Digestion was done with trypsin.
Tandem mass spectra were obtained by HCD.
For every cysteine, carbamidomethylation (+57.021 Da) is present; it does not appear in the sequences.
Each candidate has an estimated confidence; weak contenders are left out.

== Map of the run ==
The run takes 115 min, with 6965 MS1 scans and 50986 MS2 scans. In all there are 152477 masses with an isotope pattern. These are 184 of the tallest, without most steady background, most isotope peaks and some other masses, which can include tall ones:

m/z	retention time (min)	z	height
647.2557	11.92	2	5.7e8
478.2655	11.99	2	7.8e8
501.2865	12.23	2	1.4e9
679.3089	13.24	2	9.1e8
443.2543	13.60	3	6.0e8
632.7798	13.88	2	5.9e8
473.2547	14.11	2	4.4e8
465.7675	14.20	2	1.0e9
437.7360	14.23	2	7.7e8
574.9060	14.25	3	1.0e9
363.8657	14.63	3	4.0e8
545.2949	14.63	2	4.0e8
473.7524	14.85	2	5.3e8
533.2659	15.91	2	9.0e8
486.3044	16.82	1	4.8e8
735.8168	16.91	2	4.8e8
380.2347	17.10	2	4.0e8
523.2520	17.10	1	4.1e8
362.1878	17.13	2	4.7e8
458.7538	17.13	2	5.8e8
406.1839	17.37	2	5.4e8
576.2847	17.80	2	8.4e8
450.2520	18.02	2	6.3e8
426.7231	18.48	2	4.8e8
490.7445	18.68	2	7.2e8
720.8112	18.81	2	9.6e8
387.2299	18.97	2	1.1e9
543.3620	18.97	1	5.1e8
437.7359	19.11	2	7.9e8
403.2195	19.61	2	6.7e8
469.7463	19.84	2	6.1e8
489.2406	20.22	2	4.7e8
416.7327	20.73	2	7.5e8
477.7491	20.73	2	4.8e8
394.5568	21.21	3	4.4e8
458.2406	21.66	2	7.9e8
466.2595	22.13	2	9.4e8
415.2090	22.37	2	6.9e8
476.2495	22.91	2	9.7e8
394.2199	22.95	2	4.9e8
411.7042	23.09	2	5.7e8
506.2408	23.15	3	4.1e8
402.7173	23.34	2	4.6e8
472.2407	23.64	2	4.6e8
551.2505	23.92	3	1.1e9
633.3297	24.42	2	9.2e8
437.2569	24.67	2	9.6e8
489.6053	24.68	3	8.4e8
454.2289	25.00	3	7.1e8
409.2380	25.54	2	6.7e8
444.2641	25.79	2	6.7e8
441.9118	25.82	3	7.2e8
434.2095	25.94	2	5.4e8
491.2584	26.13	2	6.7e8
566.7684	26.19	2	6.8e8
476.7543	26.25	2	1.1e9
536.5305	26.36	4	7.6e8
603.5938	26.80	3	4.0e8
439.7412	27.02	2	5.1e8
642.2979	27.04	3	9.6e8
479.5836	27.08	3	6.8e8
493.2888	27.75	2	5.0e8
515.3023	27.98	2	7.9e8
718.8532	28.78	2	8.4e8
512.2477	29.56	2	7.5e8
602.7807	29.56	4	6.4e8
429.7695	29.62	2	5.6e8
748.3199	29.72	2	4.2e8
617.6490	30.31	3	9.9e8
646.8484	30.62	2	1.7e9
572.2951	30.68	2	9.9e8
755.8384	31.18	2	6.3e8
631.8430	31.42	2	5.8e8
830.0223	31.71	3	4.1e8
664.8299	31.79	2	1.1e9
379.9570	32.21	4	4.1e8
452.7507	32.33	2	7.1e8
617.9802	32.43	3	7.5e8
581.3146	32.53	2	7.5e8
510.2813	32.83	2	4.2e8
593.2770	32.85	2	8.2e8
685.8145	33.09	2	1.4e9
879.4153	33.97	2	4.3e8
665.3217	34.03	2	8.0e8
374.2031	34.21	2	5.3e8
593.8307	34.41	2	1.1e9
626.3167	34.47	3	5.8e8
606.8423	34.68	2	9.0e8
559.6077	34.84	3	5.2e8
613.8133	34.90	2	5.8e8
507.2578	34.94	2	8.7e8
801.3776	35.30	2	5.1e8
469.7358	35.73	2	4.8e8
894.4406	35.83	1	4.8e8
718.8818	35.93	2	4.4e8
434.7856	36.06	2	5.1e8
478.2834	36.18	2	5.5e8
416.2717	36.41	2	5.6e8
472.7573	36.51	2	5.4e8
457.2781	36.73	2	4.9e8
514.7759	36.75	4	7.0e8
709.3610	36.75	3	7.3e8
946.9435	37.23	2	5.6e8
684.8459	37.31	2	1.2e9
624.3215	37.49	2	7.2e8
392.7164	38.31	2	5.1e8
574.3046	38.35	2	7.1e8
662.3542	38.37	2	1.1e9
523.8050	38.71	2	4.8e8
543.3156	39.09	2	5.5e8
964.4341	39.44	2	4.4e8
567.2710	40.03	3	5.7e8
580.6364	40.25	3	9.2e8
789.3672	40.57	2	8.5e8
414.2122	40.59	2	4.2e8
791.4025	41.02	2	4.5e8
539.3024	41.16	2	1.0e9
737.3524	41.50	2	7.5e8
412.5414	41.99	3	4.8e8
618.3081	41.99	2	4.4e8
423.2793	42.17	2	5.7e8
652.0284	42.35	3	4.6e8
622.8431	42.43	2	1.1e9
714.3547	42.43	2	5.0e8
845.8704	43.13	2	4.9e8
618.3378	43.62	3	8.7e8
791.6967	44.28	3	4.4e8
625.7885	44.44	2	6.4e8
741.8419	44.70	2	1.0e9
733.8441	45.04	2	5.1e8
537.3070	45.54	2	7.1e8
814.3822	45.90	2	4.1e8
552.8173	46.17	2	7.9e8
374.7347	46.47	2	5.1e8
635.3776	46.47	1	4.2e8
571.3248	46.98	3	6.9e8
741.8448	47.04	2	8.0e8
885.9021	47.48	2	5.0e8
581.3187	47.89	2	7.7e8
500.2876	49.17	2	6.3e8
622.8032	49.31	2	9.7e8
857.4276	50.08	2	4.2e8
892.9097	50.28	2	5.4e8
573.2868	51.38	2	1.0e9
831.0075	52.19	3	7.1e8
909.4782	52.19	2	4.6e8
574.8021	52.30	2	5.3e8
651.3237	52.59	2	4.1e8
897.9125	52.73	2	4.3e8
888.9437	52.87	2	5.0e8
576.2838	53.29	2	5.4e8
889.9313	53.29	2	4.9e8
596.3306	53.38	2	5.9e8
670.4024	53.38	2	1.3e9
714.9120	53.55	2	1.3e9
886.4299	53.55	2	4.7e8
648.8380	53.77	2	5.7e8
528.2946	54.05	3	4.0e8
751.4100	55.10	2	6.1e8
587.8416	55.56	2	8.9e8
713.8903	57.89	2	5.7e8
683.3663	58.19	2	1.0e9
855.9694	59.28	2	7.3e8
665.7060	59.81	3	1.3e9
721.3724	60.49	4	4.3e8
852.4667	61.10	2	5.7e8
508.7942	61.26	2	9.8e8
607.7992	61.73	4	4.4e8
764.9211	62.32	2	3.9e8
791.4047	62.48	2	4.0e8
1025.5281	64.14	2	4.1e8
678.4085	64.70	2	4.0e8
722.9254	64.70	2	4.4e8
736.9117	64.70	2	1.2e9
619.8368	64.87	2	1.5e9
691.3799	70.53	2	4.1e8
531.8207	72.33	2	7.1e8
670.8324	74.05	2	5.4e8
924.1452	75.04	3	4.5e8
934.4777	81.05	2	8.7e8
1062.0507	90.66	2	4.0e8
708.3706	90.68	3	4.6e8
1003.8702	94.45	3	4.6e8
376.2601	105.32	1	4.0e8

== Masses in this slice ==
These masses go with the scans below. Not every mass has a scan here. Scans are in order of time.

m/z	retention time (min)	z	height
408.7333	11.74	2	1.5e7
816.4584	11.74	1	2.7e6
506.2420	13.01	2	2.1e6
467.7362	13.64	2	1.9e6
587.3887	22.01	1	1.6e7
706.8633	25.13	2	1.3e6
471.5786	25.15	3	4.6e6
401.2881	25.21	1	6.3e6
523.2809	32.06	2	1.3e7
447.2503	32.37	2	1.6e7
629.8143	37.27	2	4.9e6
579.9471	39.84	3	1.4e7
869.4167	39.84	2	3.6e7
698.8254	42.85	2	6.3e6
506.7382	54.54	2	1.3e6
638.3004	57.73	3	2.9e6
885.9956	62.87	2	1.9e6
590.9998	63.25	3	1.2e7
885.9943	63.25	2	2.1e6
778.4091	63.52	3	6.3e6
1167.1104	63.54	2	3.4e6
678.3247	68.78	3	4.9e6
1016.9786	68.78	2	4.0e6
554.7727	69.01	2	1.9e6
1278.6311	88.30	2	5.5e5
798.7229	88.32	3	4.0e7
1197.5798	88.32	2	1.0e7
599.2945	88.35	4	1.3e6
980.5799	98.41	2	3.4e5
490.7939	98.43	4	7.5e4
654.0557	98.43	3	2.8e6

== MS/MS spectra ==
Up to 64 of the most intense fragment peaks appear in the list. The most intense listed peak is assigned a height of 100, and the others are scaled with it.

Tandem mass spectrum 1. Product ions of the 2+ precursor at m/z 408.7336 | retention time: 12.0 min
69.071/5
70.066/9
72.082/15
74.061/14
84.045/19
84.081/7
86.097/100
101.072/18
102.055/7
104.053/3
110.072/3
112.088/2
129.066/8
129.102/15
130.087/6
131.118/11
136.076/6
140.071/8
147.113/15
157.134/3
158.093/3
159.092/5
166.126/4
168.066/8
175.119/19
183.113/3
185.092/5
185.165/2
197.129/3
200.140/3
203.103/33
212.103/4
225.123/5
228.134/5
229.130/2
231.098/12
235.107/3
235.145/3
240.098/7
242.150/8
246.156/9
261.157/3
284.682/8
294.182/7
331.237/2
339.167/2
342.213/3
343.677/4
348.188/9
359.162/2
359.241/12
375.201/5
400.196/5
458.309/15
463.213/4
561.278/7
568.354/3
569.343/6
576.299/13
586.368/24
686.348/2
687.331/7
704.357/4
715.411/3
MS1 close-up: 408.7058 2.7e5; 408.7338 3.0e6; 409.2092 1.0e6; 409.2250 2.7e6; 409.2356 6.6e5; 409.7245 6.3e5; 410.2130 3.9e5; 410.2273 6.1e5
First choice: TEQVLAR
Certainty: high, 99%
Annotation: 86.097 is imm L/I | 203.103 is a2 | 586.368 is y5 | 84.045 is imm E-H2O | 175.119 is y1 | 101.072 is imm Q | 458.309 is y4 | 72.082 is imm V | 74.061 is a1 | 359.241 is y3 | 231.098 is b2 | 246.156 is y2 | 102.055 is imm E | 569.343 is y5-NH3 | 228.134 is internal-QV | 715.411 is y6 | 342.213 is y3-NH3 | 158.093 is y1-NH3 | 200.140 is internal-QV-CO | 229.130 is y2-NH3 | 112.088 is imm R-NH3

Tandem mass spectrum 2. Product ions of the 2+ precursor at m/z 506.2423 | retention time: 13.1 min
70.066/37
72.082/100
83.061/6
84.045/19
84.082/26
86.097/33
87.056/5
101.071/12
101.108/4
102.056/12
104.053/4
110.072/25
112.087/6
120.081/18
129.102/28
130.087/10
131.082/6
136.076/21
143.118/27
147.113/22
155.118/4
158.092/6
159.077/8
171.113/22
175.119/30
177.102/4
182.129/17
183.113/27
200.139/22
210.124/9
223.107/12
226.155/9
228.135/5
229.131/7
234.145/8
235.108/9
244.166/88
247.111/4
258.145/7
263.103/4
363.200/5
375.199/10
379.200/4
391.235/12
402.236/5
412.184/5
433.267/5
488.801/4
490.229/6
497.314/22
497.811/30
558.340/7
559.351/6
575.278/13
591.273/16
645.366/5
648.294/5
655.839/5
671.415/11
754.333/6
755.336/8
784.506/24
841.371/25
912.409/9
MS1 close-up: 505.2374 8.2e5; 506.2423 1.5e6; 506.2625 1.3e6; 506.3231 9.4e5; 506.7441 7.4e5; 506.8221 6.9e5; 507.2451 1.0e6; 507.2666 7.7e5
First choice: VASYTDAER
Certainty: high, 99%
Annotation: 72.082 is imm V | 175.119 is y1 | 143.118 is a2 | 841.371 is y7 | 171.113 is b2 | 136.076 is imm Y | 84.045 is imm E-H2O | 591.273 is y5 | 102.056 is imm E | 375.199 is y3 | 912.409 is y8 | 258.145 is b3 | 112.087 is imm R-NH3 | 158.092 is y1-NH3 | 490.229 is y4 | 754.333 is y6 | 412.184 is y7-H2O^2+

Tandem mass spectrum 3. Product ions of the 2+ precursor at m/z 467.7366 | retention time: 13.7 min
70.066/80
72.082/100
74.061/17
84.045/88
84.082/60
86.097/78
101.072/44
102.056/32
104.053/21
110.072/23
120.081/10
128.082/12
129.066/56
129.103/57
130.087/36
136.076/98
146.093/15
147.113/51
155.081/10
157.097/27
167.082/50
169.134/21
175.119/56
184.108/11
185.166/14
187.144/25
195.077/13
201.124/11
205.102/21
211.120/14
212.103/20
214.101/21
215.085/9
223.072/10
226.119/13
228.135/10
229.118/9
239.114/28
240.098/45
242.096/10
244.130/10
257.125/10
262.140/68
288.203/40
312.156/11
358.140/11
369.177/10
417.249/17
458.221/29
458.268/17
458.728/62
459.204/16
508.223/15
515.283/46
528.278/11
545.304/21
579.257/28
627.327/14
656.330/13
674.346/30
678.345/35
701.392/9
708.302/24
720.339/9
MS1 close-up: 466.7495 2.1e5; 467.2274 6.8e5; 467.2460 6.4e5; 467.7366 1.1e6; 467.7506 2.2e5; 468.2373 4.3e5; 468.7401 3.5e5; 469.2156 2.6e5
First choice: QQYGPVDK
Certainty: high, 99%
Annotation: 72.082 is imm V | 136.076 is imm Y | 84.045 is imm Q-NH3 | 70.066 is imm P | 262.140 is y2 | 458.728 is precursor-H2O^2+ | 84.082 is imm K-NH3 | 129.103 is y1-H2O | 147.113 is y1 | 515.283 is y5 | 240.098 is b2-NH3 | 101.072 is a1 | 130.087 is y1-NH3 | 678.345 is y6 | 239.114 is b2-H2O | 459.204 is b4-H2O | 312.156 is internal-PVD | 244.130 is y2-H2O | 257.125 is b2 | 369.177 is internal-GPVD

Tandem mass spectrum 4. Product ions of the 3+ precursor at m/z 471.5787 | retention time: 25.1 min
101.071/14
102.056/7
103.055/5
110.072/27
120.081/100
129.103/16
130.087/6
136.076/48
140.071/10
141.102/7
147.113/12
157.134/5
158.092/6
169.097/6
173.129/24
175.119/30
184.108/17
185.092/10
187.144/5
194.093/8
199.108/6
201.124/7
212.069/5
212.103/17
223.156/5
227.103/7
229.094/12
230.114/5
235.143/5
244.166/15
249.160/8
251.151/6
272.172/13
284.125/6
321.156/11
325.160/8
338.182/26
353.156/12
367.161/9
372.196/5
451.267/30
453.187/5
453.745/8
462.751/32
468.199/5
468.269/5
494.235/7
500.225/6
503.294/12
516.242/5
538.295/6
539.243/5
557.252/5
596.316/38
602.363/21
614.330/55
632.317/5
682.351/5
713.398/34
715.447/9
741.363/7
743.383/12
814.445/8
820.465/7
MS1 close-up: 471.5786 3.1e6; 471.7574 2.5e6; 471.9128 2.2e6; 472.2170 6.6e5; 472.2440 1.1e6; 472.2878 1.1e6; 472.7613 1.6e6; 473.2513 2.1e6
First choice: APEGTTLFGASHPK
Certainty: fairly high, 90%
Annotation: 120.081 is imm F | 596.316 is y6 | 110.072 is imm H | 129.103 is y1-H2O | 244.166 is y2 | 743.383 is y7 | 353.156 is internal-GASH | 147.113 is y1 | 141.102 is a2 | 102.056 is imm E | 284.125 is internal-PEG | 130.087 is y1-NH3 | 169.097 is b2 | 539.243 is b6-H2O | 557.252 is b6 | 372.196 is y7^2+

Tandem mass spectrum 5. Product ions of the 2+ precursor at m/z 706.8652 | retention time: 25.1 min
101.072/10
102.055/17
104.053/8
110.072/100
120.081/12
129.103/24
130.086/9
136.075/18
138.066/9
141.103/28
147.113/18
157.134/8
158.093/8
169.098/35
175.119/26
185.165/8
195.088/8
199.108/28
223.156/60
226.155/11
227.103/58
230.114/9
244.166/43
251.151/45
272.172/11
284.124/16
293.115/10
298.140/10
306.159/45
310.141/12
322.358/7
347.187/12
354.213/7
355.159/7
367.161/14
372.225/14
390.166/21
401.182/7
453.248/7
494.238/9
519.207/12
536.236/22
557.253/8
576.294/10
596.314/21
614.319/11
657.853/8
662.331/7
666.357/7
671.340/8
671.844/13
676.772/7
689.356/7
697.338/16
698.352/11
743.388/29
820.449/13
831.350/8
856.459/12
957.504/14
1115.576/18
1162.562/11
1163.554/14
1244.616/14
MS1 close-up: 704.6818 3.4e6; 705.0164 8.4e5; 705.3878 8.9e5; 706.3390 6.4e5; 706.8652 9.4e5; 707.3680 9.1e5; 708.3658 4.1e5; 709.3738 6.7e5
The same neutral mass as scan 4, at another charge and at about the same time. Recurring here: that scan's b2, b6, y1, y2, y6 and y7.
First choice: APEGTTLFGASHPK
Certainty: high, 99%
Annotation: 110.072 is imm H | 244.166 is y2 | 169.098 is b2 | 743.388 is y7 | 141.103 is a2 | 129.103 is y1-H2O | 596.314 is y6 | 1115.576 is y11 | 147.113 is y1 | 102.055 is imm E | 284.124 is internal-PEG | 957.504 is y9 | 1244.616 is y12 | 120.081 is imm F | 856.459 is y8 | 226.155 is y2-H2O | 698.352 is precursor-NH3^2+ | 298.140 is b3 | 130.086 is y1-NH3 | 557.253 is b6 | 671.340 is y13^2+ | 355.159 is b4 | 662.331 is y13-H2O^2+

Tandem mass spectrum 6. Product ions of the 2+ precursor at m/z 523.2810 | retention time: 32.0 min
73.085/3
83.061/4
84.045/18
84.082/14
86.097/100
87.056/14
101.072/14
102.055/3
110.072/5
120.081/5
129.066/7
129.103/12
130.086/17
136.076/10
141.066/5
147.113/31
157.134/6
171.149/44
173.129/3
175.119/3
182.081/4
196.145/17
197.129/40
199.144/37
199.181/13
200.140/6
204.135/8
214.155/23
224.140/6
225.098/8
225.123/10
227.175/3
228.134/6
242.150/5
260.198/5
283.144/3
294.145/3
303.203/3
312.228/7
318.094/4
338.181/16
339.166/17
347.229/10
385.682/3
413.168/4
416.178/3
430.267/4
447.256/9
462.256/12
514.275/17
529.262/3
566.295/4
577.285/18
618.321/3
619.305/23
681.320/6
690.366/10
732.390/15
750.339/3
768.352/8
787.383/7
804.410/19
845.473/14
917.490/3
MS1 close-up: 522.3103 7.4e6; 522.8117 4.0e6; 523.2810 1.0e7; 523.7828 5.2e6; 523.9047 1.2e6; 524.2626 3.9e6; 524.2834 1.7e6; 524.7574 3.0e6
First choice: QLNLDDSIK
Certainty: high, 99%
Annotation: 86.097 is imm L/I | 147.113 is y1 | 214.155 is a2 | 804.410 is y7 | 577.285 is y5 | 84.045 is imm Q-NH3 | 339.166 is b3-NH3 | 130.086 is y1-NH3 | 514.275 is precursor-H2O^2+ | 338.181 is b3-H2O | 84.082 is imm K-NH3 | 87.056 is imm N | 101.072 is a1 | 129.103 is y1-H2O | 462.256 is y4 | 690.366 is y6 | 347.229 is y3 | 225.123 is b2-NH3 | 768.352 is b7-H2O | 787.383 is y7-NH3 | 228.134 is internal-LN | 200.140 is internal-LN-CO | 224.140 is b2-H2O | 681.320 is b6-H2O | 260.198 is y2 | 242.150 is b2 | 566.295 is b5-H2O | 318.094 is internal-DDS | 917.490 is y8
Probable co-eluting peptide: VVLIGDSGVGK (2+), giving 199.144 is b2 | 204.135 is y2 | 303.203 is y3 | 312.228 is b3 | 447.256 is y5 | 619.305 is y7 | 732.390 is y8 | 845.473 is y9

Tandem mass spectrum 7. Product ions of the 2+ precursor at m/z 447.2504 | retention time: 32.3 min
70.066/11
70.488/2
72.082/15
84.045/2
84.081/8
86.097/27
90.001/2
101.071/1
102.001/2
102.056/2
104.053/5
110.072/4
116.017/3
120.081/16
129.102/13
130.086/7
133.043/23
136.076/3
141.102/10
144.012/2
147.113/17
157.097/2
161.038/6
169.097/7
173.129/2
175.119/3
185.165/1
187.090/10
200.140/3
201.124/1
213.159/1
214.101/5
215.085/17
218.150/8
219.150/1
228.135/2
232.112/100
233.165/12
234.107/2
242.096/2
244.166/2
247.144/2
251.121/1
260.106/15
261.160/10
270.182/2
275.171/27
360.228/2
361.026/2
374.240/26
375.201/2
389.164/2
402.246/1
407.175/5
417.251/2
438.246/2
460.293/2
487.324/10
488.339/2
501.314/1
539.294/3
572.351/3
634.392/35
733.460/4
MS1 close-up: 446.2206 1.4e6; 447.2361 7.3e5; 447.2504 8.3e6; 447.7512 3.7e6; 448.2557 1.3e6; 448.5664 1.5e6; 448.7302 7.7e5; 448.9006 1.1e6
First choice: CVFIVGAK
Certainty: high, 99%
Annotation: 232.112 is a2 | 634.392 is y6 | 86.097 is imm L/I | 275.171 is y3 | 374.240 is y4 | 133.043 is a1 | 147.113 is y1 | 120.081 is imm F | 260.106 is b2 | 72.082 is imm V | 129.102 is y1-H2O | 233.165 is internal-FI-CO | 261.160 is internal-FI | 487.324 is y5 | 84.081 is imm K-NH3 | 218.150 is y2 | 130.086 is y1-NH3 | 407.175 is b3 | 733.460 is y7 | 200.140 is y2-H2O | 360.228 is internal-VFI | 228.135 is internal-VGA | 244.166 is y5^2+ | 417.251 is internal-FIVG | 247.144 is internal-VF | 242.096 is b2-H2O | 157.097 is internal-VG | 438.246 is precursor-H2O^2+ | 270.182 is internal-IVG | 389.164 is b3-H2O | 185.165 is internal-IV-CO | 213.159 is internal-IV | 219.150 is internal-VF-CO | 201.124 is y2-NH3

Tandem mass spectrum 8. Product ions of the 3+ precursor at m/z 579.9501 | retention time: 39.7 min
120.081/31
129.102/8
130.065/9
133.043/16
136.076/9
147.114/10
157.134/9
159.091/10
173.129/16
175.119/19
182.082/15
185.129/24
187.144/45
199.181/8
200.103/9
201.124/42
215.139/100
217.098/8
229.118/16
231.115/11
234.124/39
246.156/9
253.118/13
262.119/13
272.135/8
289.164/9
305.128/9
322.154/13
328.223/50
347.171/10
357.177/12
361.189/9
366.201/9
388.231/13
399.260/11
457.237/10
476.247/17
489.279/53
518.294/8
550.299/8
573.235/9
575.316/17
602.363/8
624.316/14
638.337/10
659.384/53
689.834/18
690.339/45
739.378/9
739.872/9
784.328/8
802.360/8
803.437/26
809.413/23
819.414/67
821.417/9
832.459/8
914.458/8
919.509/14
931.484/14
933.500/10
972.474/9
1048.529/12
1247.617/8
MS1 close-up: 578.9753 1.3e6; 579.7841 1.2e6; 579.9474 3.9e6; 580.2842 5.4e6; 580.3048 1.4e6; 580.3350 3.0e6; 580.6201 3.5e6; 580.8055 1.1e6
First choice: QFAQDETVCGITVNR
Certainty: fairly high, 90%
Annotation: 819.414 is y7 | 489.279 is y4 | 659.384 is y6 | 120.081 is imm F | 175.119 is y1 | 133.043 is imm C(cam) | 388.231 is y3 | 347.171 is b3 | 289.164 is y2 | 573.235 is b5-NH3 | 602.363 is y5 | 272.135 is y2-NH3

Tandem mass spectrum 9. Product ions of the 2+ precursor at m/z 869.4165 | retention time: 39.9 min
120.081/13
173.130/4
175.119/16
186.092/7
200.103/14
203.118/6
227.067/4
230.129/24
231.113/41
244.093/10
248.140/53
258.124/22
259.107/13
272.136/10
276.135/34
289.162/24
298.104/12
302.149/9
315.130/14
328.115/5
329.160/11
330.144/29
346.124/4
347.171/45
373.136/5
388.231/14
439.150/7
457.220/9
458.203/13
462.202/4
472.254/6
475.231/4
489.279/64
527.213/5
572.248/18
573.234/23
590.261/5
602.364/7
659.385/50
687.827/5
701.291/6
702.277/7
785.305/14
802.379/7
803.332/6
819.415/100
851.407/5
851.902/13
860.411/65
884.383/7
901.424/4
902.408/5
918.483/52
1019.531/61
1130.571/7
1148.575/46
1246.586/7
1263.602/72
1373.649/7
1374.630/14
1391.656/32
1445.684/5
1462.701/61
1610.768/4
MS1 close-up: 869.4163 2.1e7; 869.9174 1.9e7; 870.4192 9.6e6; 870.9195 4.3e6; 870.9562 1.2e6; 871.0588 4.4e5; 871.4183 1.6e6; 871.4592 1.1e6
The same neutral mass as scan 8, in a different charge state and at about the same time. Shared peaks include scan 8's b3, y1, y2, y3, y4, y5, y6 and y7.
First choice: QFAQDETVCGITVNR
Certainty: high, 99%
Annotation: 819.415 is y7 | 1263.602 is y11 | 860.411 is precursor-H2O^2+ | 489.279 is y4 | 1462.701 is y13 | 1019.531 is y9 | 248.140 is a2 | 918.483 is y8 | 659.385 is y6 | 1148.575 is y10 | 347.171 is b3 | 276.135 is b2 | 1391.656 is y12 | 330.144 is b3-NH3 | 289.162 is y2 | 573.234 is b5-NH3 | 258.124 is b2-H2O | 572.248 is b5-H2O | 175.119 is y1 | 315.130 is internal-AQD | 388.231 is y3 | 1374.630 is y12-NH3 | 200.103 is internal-AQ | 259.107 is b2-NH3 | 458.203 is b4-NH3 | 120.081 is imm F | 329.160 is b3-H2O | 272.136 is y2-NH3 | 244.093 is internal-QD | 457.220 is b4-H2O | 1373.649 is y12-H2O | 602.364 is y5 | 702.277 is b6-NH3 | 1130.571 is y10-H2O | 701.291 is b6-H2O | 472.254 is y4-NH3 | 373.136 is internal-QDE | 328.115 is internal-DET-H2O | 590.261 is b5 | 687.827 is y12-NH3^2+ | 346.124 is internal-DET | 475.231 is b4 | 462.202 is internal-FAQD

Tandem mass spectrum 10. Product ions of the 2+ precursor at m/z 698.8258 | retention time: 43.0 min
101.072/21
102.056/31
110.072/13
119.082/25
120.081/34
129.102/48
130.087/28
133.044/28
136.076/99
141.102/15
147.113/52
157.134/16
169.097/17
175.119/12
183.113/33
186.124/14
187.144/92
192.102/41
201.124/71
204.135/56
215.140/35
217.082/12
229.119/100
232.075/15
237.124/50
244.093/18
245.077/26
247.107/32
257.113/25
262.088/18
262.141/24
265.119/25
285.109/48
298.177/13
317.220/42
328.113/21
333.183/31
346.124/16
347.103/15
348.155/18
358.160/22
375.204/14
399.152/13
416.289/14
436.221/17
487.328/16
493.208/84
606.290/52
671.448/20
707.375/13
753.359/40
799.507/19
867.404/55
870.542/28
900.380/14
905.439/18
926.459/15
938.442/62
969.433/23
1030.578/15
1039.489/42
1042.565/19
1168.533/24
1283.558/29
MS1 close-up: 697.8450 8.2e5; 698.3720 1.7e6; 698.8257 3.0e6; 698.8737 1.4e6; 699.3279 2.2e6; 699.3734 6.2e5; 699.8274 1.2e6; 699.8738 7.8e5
First choice: LDETANFLCADK
Certainty: high, 99%
Annotation: 229.119 is b2 | 493.208 is y4 | 201.124 is a2 | 938.442 is y8 | 867.404 is y7 | 147.113 is y1 | 606.290 is y5 | 129.102 is y1-H2O | 1039.489 is y9 | 753.359 is y6 | 120.081 is imm F | 102.056 is imm E | 1283.558 is y11 | 133.044 is imm C(cam) | 130.087 is y1-NH3 | 1168.533 is y10 | 262.141 is y2 | 358.160 is b3 | 328.113 is internal-DET-H2O | 346.124 is internal-DET | 347.103 is internal-CAD | 375.204 is internal-NFL
Probable co-eluting peptide: YTTCAQALAVIGK (2+), giving 204.135 is y2 | 265.119 is b2 | 317.220 is y3 | 416.289 is y4 | 487.328 is y5 | 671.448 is y7 | 799.507 is y8 | 870.542 is y9 | 1030.578 is y10

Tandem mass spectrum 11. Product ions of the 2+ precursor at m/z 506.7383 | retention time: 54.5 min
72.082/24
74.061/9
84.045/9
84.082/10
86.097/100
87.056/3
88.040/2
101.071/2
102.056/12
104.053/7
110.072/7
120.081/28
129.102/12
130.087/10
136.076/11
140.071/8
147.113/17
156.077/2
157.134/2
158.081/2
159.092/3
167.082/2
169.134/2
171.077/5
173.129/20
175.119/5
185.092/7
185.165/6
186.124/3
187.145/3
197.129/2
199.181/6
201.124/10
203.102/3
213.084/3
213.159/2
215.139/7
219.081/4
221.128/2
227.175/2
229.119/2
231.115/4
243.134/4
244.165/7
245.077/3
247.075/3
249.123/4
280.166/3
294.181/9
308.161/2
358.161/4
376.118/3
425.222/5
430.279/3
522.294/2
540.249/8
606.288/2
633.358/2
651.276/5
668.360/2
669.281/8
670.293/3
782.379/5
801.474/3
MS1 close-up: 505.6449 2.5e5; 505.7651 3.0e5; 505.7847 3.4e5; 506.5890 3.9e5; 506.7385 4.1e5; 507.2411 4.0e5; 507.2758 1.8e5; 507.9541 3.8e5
First choice: ETLEDMFK
Certainty: high, 99%
Annotation: 86.097 is imm L/I | 120.081 is imm F | 147.113 is y1 | 102.056 is a1 | 129.102 is y1-H2O | 84.082 is imm K-NH3 | 130.087 is y1-NH3 | 84.045 is imm E-H2O | 74.061 is imm T | 294.181 is y2 | 540.249 is y4 | 104.053 is imm M | 215.139 is internal-TL | 425.222 is y3 | 782.379 is y6 | 651.276 is y5-H2O | 243.134 is internal-LE | 219.081 is internal-DM-CO | 358.161 is internal-LED | 245.077 is internal-ED | 187.145 is internal-TL-CO | 213.084 is b2-H2O | 247.075 is internal-DM | 203.102 is a2 | 376.118 is internal-EDM | 197.129 is internal-TL-H2O | 88.040 is imm D

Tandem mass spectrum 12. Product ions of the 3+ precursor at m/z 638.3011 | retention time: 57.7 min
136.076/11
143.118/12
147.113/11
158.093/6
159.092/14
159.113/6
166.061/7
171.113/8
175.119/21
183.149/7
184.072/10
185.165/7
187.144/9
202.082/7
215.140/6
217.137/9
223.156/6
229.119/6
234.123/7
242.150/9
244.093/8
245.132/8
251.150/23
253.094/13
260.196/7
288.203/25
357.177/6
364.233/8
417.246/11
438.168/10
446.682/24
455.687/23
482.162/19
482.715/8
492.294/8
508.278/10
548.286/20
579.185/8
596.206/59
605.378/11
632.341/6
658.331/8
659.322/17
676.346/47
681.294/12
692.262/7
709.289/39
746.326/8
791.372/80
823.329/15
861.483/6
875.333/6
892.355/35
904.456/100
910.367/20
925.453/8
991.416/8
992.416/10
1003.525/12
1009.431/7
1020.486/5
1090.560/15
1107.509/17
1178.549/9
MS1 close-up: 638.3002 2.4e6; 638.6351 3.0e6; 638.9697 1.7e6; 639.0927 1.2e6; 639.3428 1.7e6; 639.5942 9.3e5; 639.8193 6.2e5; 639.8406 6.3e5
First choice: HDNDNLNSVIDQMELR
Certainty: high, 99%
Annotation: 904.456 is y7 | 791.372 is y6 | 596.206 is b5 | 676.346 is y5 | 709.289 is b6 | 892.355 is b8-H2O | 288.203 is y2 | 446.682 is b8-H2O^2+ | 455.687 is b8^2+ | 175.119 is y1 | 910.367 is b8 | 548.286 is y4 | 482.162 is b4 | 659.322 is y5-NH3 | 823.329 is b7 | 1090.560 is y9 | 253.094 is b2 | 681.294 is a6 | 1003.525 is y8 | 417.246 is y3 | 992.416 is b9-NH3 | 184.072 is b3^2+ | 991.416 is b9-H2O | 658.331 is y5-H2O | 579.185 is b5-NH3 | 244.093 is internal-DQ | 692.262 is b6-NH3 | 1009.431 is b9 | 202.082 is internal-NS | 357.177 is internal-IDQ | 158.093 is y1-NH3 | 229.119 is internal-ID

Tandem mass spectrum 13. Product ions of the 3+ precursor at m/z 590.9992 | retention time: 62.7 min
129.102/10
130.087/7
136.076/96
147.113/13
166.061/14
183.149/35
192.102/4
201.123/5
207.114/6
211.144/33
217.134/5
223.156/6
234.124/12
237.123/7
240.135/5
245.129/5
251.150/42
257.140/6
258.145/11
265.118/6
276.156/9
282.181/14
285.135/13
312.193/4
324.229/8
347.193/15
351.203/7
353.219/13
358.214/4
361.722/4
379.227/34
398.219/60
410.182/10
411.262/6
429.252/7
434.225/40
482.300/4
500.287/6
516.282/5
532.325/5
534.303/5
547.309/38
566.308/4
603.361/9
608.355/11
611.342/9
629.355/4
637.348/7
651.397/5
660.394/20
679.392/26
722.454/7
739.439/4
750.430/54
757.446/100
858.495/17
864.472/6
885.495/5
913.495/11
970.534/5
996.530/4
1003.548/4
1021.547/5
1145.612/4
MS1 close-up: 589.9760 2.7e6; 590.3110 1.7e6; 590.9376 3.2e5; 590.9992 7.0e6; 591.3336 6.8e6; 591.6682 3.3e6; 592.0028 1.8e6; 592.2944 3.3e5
First choice: IHFPLAAYTPLISAEK
Certainty: high, 99%
Annotation: 757.446 is y7 | 136.076 is imm Y | 398.219 is b3 | 750.430 is b7 | 251.150 is b2 | 434.225 is y4 | 547.309 is y5 | 183.149 is internal-PL-CO | 379.227 is y7^2+ | 211.144 is internal-PL | 679.392 is b6 | 660.394 is y6 | 858.495 is y8 | 347.193 is y3 | 282.181 is internal-PLA | 353.219 is internal-PLAA | 147.113 is y1 | 285.135 is internal-HF | 608.355 is b5 | 913.495 is b8 | 258.145 is y2-H2O | 129.102 is y1-H2O | 276.156 is y2 | 611.342 is internal-PLISAE | 324.229 is internal-PLI | 429.252 is internal-FPLA | 237.123 is internal-YT-CO | 130.087 is y1-NH3 | 265.118 is internal-YT | 257.140 is internal-HF-CO | 223.156 is a2 | 411.262 is internal-PLIS | 245.129 is internal-FP | 516.282 is internal-PLAAY | 201.123 is internal-IS | 217.134 is internal-FP-CO | 651.397 is a6 | 885.495 is a8 | 1003.548 is y9-H2O | 312.193 is internal-TPL | 482.300 is internal-PLISA | 1145.612 is y11-H2O | 358.214 is internal-FPL | 739.439 is y7-H2O | 996.530 is b9-H2O

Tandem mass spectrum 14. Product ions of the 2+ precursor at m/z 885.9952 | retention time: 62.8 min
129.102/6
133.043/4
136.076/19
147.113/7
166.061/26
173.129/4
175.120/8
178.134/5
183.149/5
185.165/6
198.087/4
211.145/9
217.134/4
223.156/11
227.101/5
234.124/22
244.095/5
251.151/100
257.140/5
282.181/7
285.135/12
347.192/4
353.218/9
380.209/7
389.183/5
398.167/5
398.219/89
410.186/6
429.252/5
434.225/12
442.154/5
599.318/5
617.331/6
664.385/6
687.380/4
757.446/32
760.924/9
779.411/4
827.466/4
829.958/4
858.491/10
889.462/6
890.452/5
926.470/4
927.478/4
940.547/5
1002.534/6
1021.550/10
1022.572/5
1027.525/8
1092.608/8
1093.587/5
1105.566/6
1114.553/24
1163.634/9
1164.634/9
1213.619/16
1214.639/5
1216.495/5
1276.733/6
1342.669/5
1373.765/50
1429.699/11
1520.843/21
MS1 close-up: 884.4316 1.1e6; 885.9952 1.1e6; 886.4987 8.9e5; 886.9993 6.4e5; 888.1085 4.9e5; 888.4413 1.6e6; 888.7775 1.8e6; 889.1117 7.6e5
Same neutral mass as scan 13, at another charge and at about the same time. The peaks in common include scan 13's b2, b3, y1, y3, y4, y7 and y8.
First choice: IHFPLAAYTPLISAEK
Certainty: high, 99%
Annotation: 251.151 is b2 | 398.219 is b3 | 1373.765 is y13 | 757.446 is y7 | 1520.843 is y14 | 136.076 is imm Y | 434.225 is y4 | 285.135 is internal-HF | 223.156 is a2 | 858.491 is y8 | 1021.550 is y9 | 1164.634 is y11 iso1 | 211.145 is internal-PL | 760.924 is y14^2+ | 1163.634 is y11 | 353.218 is internal-PLAA | 1092.608 is y10 | 380.209 is b3-H2O | 282.181 is internal-PLA | 147.113 is y1 | 617.331 is internal-PLAAYT | 129.102 is y1-H2O | 1276.733 is y12 | 257.140 is internal-HF-CO | 1093.587 is b10-H2O | 183.149 is internal-PL-CO | 429.252 is internal-FPLA | 687.380 is y13^2+ | 347.192 is y3

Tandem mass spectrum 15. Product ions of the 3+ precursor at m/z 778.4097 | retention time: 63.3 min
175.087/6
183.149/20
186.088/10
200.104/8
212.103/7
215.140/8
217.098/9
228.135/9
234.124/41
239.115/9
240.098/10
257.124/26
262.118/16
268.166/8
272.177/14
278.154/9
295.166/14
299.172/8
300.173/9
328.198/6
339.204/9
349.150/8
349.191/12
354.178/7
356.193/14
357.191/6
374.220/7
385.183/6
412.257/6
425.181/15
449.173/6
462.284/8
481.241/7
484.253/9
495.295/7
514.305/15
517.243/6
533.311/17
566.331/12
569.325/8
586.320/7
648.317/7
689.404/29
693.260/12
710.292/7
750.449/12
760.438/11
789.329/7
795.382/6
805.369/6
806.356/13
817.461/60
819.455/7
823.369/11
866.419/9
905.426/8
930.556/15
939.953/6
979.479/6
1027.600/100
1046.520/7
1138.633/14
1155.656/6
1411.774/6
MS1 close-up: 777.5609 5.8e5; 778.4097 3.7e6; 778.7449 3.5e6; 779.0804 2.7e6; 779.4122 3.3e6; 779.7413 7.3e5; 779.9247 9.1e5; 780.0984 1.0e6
First choice: NFYGGNGIVGAQQPLGAGVALAMK
Certainty: high, 99%
Annotation: 1027.600 is y11 | 817.461 is y9 | 234.124 is a2 | 689.404 is y7 | 257.124 is internal-QQ | 533.311 is y5 | 262.118 is b2 | 930.556 is y10 | 514.305 is y11^2+ | 425.181 is b3 | 1138.633 is y12-NH3 | 356.193 is internal-VGAQ | 806.356 is b8-NH3 | 693.260 is b7-NH3 | 349.191 is y3 | 823.369 is b8 | 760.438 is y8 | 186.088 is internal-GAG | 228.135 is internal-VGA | 339.204 is internal-QPL | 278.154 is y2 | 905.426 is b9-NH3 | 200.104 is internal-AQ | 268.166 is internal-PLG | 299.172 is internal-LGAG | 495.295 is internal-PLGAGV | 354.178 is internal-QQP | 710.292 is b7 | 1155.656 is y12 | 1411.774 is y15 | 795.382 is a8 | 805.369 is b8-H2O | 385.183 is internal-GAQQ

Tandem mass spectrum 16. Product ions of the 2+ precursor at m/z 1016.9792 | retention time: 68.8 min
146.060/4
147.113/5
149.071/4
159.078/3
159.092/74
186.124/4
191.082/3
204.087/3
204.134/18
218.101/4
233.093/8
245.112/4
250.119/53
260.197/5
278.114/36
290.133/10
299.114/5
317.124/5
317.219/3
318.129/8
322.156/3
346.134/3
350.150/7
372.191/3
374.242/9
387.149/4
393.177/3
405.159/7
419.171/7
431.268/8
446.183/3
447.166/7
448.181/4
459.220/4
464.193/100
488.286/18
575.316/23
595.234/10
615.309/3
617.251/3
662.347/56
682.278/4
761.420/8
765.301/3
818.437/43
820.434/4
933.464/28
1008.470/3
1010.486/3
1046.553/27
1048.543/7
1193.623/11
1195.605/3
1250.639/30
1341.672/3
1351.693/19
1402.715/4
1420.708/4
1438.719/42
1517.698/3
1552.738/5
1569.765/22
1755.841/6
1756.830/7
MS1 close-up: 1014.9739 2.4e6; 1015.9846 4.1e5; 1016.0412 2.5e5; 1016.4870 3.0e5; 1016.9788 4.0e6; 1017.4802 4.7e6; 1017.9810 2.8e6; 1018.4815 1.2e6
First choice: NYWMSTGFLDGVSSGGGIGK
Certainty: high, 99%
Annotation: 464.193 is b3 | 159.092 is imm W | 662.347 is y8 | 250.119 is a2 | 818.437 is y10 | 1438.719 is y16 | 278.114 is b2 | 1250.639 is y14 | 933.464 is y11 | 1046.553 is y12 | 575.316 is y7 | 1569.765 is y17 | 1351.693 is y15 | 488.286 is y6 | 204.134 is y2 | 1193.623 is y13 | 290.133 is internal-WM-CO | 595.234 is b4 | 374.242 is y4 | 318.129 is internal-WM | 431.268 is y5 | 761.420 is y9 | 1756.830 is y18 iso1 | 447.166 is b3-NH3 | 405.159 is internal-WMS | 350.150 is internal-YW | 1755.841 is y18 | 1552.738 is y17-NH3 | 147.113 is y1 | 1420.708 is y16-H2O | 186.124 is y2-H2O | 387.149 is internal-WMS-H2O | 317.219 is y3 | 765.301 is b6-H2O | 1008.470 is precursor-NH3^2+ | 159.078 is internal-TG | 322.156 is internal-YW-CO | 393.177 is internal-STGF | 446.183 is b3-H2O

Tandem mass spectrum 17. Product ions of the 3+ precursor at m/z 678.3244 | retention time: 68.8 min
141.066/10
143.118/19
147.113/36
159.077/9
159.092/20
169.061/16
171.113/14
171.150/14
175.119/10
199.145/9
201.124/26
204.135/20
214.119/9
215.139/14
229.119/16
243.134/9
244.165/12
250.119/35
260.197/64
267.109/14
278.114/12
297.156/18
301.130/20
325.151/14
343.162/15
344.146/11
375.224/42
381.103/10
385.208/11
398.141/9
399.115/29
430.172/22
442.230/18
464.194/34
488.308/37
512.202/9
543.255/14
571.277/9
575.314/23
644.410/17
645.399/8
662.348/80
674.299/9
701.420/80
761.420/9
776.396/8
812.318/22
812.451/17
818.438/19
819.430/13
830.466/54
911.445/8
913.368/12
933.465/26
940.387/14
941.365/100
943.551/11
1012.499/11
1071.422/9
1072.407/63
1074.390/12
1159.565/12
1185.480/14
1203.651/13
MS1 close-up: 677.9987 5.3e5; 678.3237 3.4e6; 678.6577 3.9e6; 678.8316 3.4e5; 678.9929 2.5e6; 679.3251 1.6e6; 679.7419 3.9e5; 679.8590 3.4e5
The same neutral mass as scan 16, at another charge and at about the same time. Shared peaks include that scan's b3, y1, y2, y7, y8, y9, y10 and y11.
First choice: NYWMSTGFLDGVSSGGGIGK
Certainty: fairly high, 90%
Annotation: 662.348 is y8 | 147.113 is y1 | 250.119 is a2 | 464.194 is b3 | 933.465 is y11 | 575.314 is y7 | 204.135 is y2 | 159.092 is imm W | 818.438 is y10 | 278.114 is b2 | 385.208 is internal-LDGV | 761.420 is y9
Probable co-eluting peptide: EGNDLYHEMIEGGVIDLK (3+), giving 260.197 is y2 | 375.224 is y3 | 488.308 is y4 | 701.420 is y7 | 830.466 is y8 | 943.551 is y9

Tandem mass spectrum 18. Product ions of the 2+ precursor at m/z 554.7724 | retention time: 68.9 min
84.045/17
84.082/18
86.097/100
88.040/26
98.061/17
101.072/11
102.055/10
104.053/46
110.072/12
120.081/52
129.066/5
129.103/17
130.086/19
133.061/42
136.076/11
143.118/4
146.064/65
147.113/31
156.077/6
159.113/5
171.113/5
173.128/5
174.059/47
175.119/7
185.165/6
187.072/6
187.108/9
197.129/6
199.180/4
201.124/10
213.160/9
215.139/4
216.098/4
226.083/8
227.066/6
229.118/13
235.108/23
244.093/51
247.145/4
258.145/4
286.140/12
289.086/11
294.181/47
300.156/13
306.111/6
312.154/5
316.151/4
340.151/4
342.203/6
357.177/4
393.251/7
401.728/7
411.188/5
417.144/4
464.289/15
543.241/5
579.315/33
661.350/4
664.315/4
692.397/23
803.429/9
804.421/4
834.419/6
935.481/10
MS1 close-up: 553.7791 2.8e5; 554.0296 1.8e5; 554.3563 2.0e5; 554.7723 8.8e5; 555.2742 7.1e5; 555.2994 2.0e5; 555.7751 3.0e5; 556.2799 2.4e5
First choice: (ac)-MDQIDAVFK
Certainty: high, 99%
Annotation: 86.097 is imm L/I | 146.064 is a1 | 120.081 is imm F | 244.093 is internal-DQ | 294.181 is y2 | 174.059 is b1 | 104.053 is imm M | 579.315 is y5 | 147.113 is y1 | 88.040 is imm D | 692.397 is y6 | 130.086 is y1-NH3 | 84.082 is imm K-NH3 | 129.103 is y1-H2O | 84.045 is imm Q-NH3 | 464.289 is y4 | 229.118 is internal-ID | 300.156 is internal-IDA | 286.140 is internal-DAV | 101.072 is imm Q | 289.086 is b2 | 935.481 is y8 | 201.124 is internal-ID-CO | 803.429 is y7-NH3 | 401.728 is y7-H2O^2+ | 393.251 is y3 | 187.072 is internal-DA | 171.113 is internal-AV | 417.144 is b3 | 216.098 is internal-DQ-CO | 143.118 is internal-AV-CO | 247.145 is internal-VF | 357.177 is internal-DQI

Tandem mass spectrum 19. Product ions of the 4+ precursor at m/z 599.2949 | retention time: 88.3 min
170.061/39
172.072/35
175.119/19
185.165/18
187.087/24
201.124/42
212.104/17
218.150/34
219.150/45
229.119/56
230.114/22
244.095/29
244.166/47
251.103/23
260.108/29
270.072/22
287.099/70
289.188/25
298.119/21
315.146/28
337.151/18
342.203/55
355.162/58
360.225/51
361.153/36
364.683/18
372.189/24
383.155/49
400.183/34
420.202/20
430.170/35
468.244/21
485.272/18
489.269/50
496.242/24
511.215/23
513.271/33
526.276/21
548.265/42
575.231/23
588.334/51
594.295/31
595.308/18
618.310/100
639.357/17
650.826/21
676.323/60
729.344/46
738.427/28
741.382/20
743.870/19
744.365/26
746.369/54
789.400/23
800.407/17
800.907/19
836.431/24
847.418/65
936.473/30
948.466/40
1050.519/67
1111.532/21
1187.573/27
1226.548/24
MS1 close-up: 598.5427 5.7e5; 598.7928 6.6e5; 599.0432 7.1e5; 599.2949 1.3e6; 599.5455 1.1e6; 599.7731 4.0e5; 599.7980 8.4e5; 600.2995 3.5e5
First choice: GNDLLVEIWQDYTTQEEAAAK
Certainty: high, 99%
Annotation: 618.310 is y6 | 287.099 is b3 | 847.418 is y8 | 229.119 is internal-DL | 342.203 is internal-DLL | 746.369 is y7 | 360.225 is y4 | 489.269 is y5 | 383.155 is b4-NH3 | 729.344 is y7-NH3 | 201.124 is y2-NH3 | 948.466 is y9 | 172.072 is b2 | 430.170 is internal-WQD | 218.150 is y2 | 400.183 is b4 | 513.271 is b5 | 244.095 is internal-QD | 315.146 is internal-WQ | 289.188 is y3 | 496.242 is b5-NH3 | 372.189 is a4 | 1226.548 is y11 | 270.072 is b3-NH3 | 230.114 is internal-TQ | 1111.532 is y10 | 741.382 is b7 | 364.683 is y7-H2O^2+ | 595.308 is b6-NH3 | 485.272 is a5 | 212.104 is internal-TQ-H2O

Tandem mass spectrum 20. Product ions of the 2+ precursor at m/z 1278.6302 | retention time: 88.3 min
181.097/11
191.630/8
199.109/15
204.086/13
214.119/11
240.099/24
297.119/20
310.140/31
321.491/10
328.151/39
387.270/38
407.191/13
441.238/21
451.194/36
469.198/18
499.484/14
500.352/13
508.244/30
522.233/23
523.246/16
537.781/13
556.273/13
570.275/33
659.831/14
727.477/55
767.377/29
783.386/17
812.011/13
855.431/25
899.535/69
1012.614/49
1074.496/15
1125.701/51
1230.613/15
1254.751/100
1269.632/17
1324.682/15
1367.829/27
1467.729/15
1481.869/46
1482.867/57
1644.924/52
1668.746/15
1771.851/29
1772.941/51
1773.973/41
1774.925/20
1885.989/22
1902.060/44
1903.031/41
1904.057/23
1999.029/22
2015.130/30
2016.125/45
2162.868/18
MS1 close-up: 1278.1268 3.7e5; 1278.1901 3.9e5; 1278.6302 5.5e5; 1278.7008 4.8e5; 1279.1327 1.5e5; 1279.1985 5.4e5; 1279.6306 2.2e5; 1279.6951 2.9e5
First choice: QQGATANLAEDNLNFLSFLTMEK picked at isotope +1
Certainty: low, 60%
Annotation: 508.244 is y4 | 767.377 is b8-NH3 | 1771.851 is y15 | 855.431 is b9 | 240.099 is b2-NH3 | 297.119 is b3-NH3 | 469.198 is b5-NH3 | 1269.632 is precursor-NH3^2+ | 1324.682 is y11-H2O | 407.191 is y3

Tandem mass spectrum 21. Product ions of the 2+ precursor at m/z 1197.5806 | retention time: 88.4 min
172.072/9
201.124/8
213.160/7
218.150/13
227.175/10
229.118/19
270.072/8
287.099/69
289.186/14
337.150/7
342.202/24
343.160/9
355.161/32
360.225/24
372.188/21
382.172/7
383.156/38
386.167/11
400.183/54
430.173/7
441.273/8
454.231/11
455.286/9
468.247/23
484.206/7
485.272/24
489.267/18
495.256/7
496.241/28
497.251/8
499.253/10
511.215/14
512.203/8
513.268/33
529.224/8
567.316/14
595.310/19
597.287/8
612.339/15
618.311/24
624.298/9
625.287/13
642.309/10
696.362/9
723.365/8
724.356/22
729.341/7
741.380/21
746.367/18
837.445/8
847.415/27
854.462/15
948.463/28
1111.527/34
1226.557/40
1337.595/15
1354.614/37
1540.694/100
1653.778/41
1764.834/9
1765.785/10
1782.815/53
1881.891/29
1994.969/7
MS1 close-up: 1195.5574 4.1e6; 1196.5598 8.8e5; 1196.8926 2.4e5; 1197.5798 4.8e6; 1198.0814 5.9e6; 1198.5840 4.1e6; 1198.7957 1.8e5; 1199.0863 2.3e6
Same neutral mass as scan 19, at another charge and at about the same time. Shared peaks include scan 19's y4, y5, y6, y7, y8, y9, y10 and y11.
First choice: GNDLLVEIWQDYTTQEEAAAK
Certainty: high, 98%
Annotation: 1540.694 is y13 | 287.099 is b3 | 400.183 is b4 | 1782.815 is y15 | 1653.778 is y14 | 1226.557 is y11 | 383.156 is b4-NH3 | 1354.614 is y12 | 1111.527 is y10 | 513.268 is b5 | 1881.891 is y16 | 496.241 is b5-NH3 | 948.463 is y9 | 847.415 is y8 | 342.202 is internal-DLL | 618.311 is y6 | 485.272 is a5 | 360.225 is y4 | 724.356 is b7-NH3 | 741.380 is b7 | 372.188 is a4 | 229.118 is internal-DL | 595.310 is b6-NH3 | 746.367 is y7 | 489.267 is y5 | 1337.595 is y12-NH3 | 854.462 is b8 | 612.339 is b6 | 289.186 is y3 | 218.150 is y2 | 1765.785 is y15-NH3 | 227.175 is internal-LL | 172.072 is b2 | 455.286 is internal-LLVE | 343.160 is internal-NDL | 201.124 is y2-NH3 | 441.273 is internal-DLLV | 270.072 is b3-NH3 | 723.365 is b7-H2O | 213.160 is internal-LV | 430.173 is internal-WQD | 729.341 is y7-NH3 | 1994.969 is y17 | 382.172 is b4-H2O | 495.256 is b5-H2O

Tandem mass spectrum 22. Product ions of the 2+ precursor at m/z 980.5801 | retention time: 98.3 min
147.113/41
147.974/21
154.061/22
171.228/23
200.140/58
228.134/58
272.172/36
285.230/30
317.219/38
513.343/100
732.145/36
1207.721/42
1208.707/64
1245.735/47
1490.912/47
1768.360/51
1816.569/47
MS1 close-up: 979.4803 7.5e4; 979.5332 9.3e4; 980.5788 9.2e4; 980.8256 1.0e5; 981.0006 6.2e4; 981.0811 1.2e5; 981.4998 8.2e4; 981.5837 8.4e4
First choice: NLIEVALHELLTTPVGIK
Certainty: fairly high, 90%
Annotation: 513.343 is y5 | 200.140 is a2 | 228.134 is b2 | 1245.735 is b11 | 1490.912 is y14 | 1207.721 is y11 | 147.113 is y1 | 317.219 is y3

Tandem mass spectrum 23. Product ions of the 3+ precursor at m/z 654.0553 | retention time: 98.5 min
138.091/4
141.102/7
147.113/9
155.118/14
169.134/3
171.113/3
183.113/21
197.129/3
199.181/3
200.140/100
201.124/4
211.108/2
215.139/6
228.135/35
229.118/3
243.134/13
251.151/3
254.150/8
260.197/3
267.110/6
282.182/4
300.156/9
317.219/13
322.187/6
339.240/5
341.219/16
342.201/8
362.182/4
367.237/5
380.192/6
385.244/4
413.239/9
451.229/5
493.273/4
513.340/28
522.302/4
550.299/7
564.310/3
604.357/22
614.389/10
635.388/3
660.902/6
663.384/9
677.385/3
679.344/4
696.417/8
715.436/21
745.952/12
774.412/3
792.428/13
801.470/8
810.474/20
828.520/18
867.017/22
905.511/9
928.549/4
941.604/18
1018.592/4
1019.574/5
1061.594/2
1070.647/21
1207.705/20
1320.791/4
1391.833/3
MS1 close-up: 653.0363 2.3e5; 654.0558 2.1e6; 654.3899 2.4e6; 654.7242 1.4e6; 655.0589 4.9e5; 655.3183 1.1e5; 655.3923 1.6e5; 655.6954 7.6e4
Same neutral mass as scan 22, in a different charge state and at about the same time. Shared peaks include that scan's b2, y1, y3, y5 and y11.
First choice: NLIEVALHELLTTPVGIK
Certainty: high, 99%
Annotation: 200.140 is a2 | 228.135 is b2 | 513.340 is y5 | 604.357 is y11^2+ | 867.017 is y16^2+ | 715.436 is y7 | 1070.647 is y10 | 810.474 is y15^2+ | 1207.705 is y11 | 828.520 is y8 | 941.604 is y9 | 341.219 is b3 | 317.219 is y3 | 243.134 is internal-IE | 745.952 is y14^2+ | 614.389 is y6 | 413.239 is internal-IEVA | 300.156 is internal-EVA | 147.113 is y1 | 696.417 is y13^2+ | 254.150 is internal-PVG | 801.470 is y15-H2O^2+ | 342.201 is internal-IEV | 267.110 is internal-HE | 660.902 is y12^2+ | 380.192 is internal-LHE | 322.187 is internal-ALH | 215.139 is internal-LT | 367.237 is internal-PVGI | 451.229 is internal-ALHE | 1320.791 is y12 | 362.182 is internal-LHE-H2O | 201.124 is internal-EV-CO | 169.134 is internal-PV-CO | 251.151 is internal-LH | 197.129 is internal-PV | 1391.833 is y13 | 171.113 is internal-VA | 229.118 is internal-EV | 260.197 is y2 | 211.108 is b2-NH3

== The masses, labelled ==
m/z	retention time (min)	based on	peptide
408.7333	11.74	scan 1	TEQVLAR
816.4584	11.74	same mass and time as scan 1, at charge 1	TEQVLAR
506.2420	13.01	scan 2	VASYTDAER
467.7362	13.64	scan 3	QQYGPVDK
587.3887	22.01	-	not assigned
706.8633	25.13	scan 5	APEGTTLFGASHPK
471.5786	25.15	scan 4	APEGTTLFGASHPK
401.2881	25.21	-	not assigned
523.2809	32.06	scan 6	QLNLDDSIK
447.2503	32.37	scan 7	CVFIVGAK
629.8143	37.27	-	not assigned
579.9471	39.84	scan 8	QFAQDETVCGITVNR
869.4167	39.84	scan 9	QFAQDETVCGITVNR
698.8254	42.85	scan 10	LDETANFLCADK
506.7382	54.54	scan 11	ETLEDMFK
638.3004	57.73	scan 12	HDNDNLNSVIDQMELR
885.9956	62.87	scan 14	IHFPLAAYTPLISAEK
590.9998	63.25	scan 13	IHFPLAAYTPLISAEK
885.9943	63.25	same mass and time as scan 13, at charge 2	IHFPLAAYTPLISAEK
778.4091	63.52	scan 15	NFYGGNGIVGAQQPLGAGVALAMK
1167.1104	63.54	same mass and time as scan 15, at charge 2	NFYGGNGIVGAQQPLGAGVALAMK
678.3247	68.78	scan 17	NYWMSTGFLDGVSSGGGIGK
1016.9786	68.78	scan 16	NYWMSTGFLDGVSSGGGIGK
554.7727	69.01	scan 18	(ac)-MDQIDAVFK
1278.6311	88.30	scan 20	QQGATANLAEDNLNFLSFLTMEK picked at isotope +1 (uncertain)
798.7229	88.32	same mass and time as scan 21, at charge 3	GNDLLVEIWQDYTTQEEAAAK
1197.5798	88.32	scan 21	GNDLLVEIWQDYTTQEEAAAK
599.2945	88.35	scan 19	GNDLLVEIWQDYTTQEEAAAK
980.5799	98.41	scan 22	NLIEVALHELLTTPVGIK
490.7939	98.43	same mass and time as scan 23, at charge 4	NLIEVALHELLTTPVGIK
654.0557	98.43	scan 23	NLIEVALHELLTTPVGIK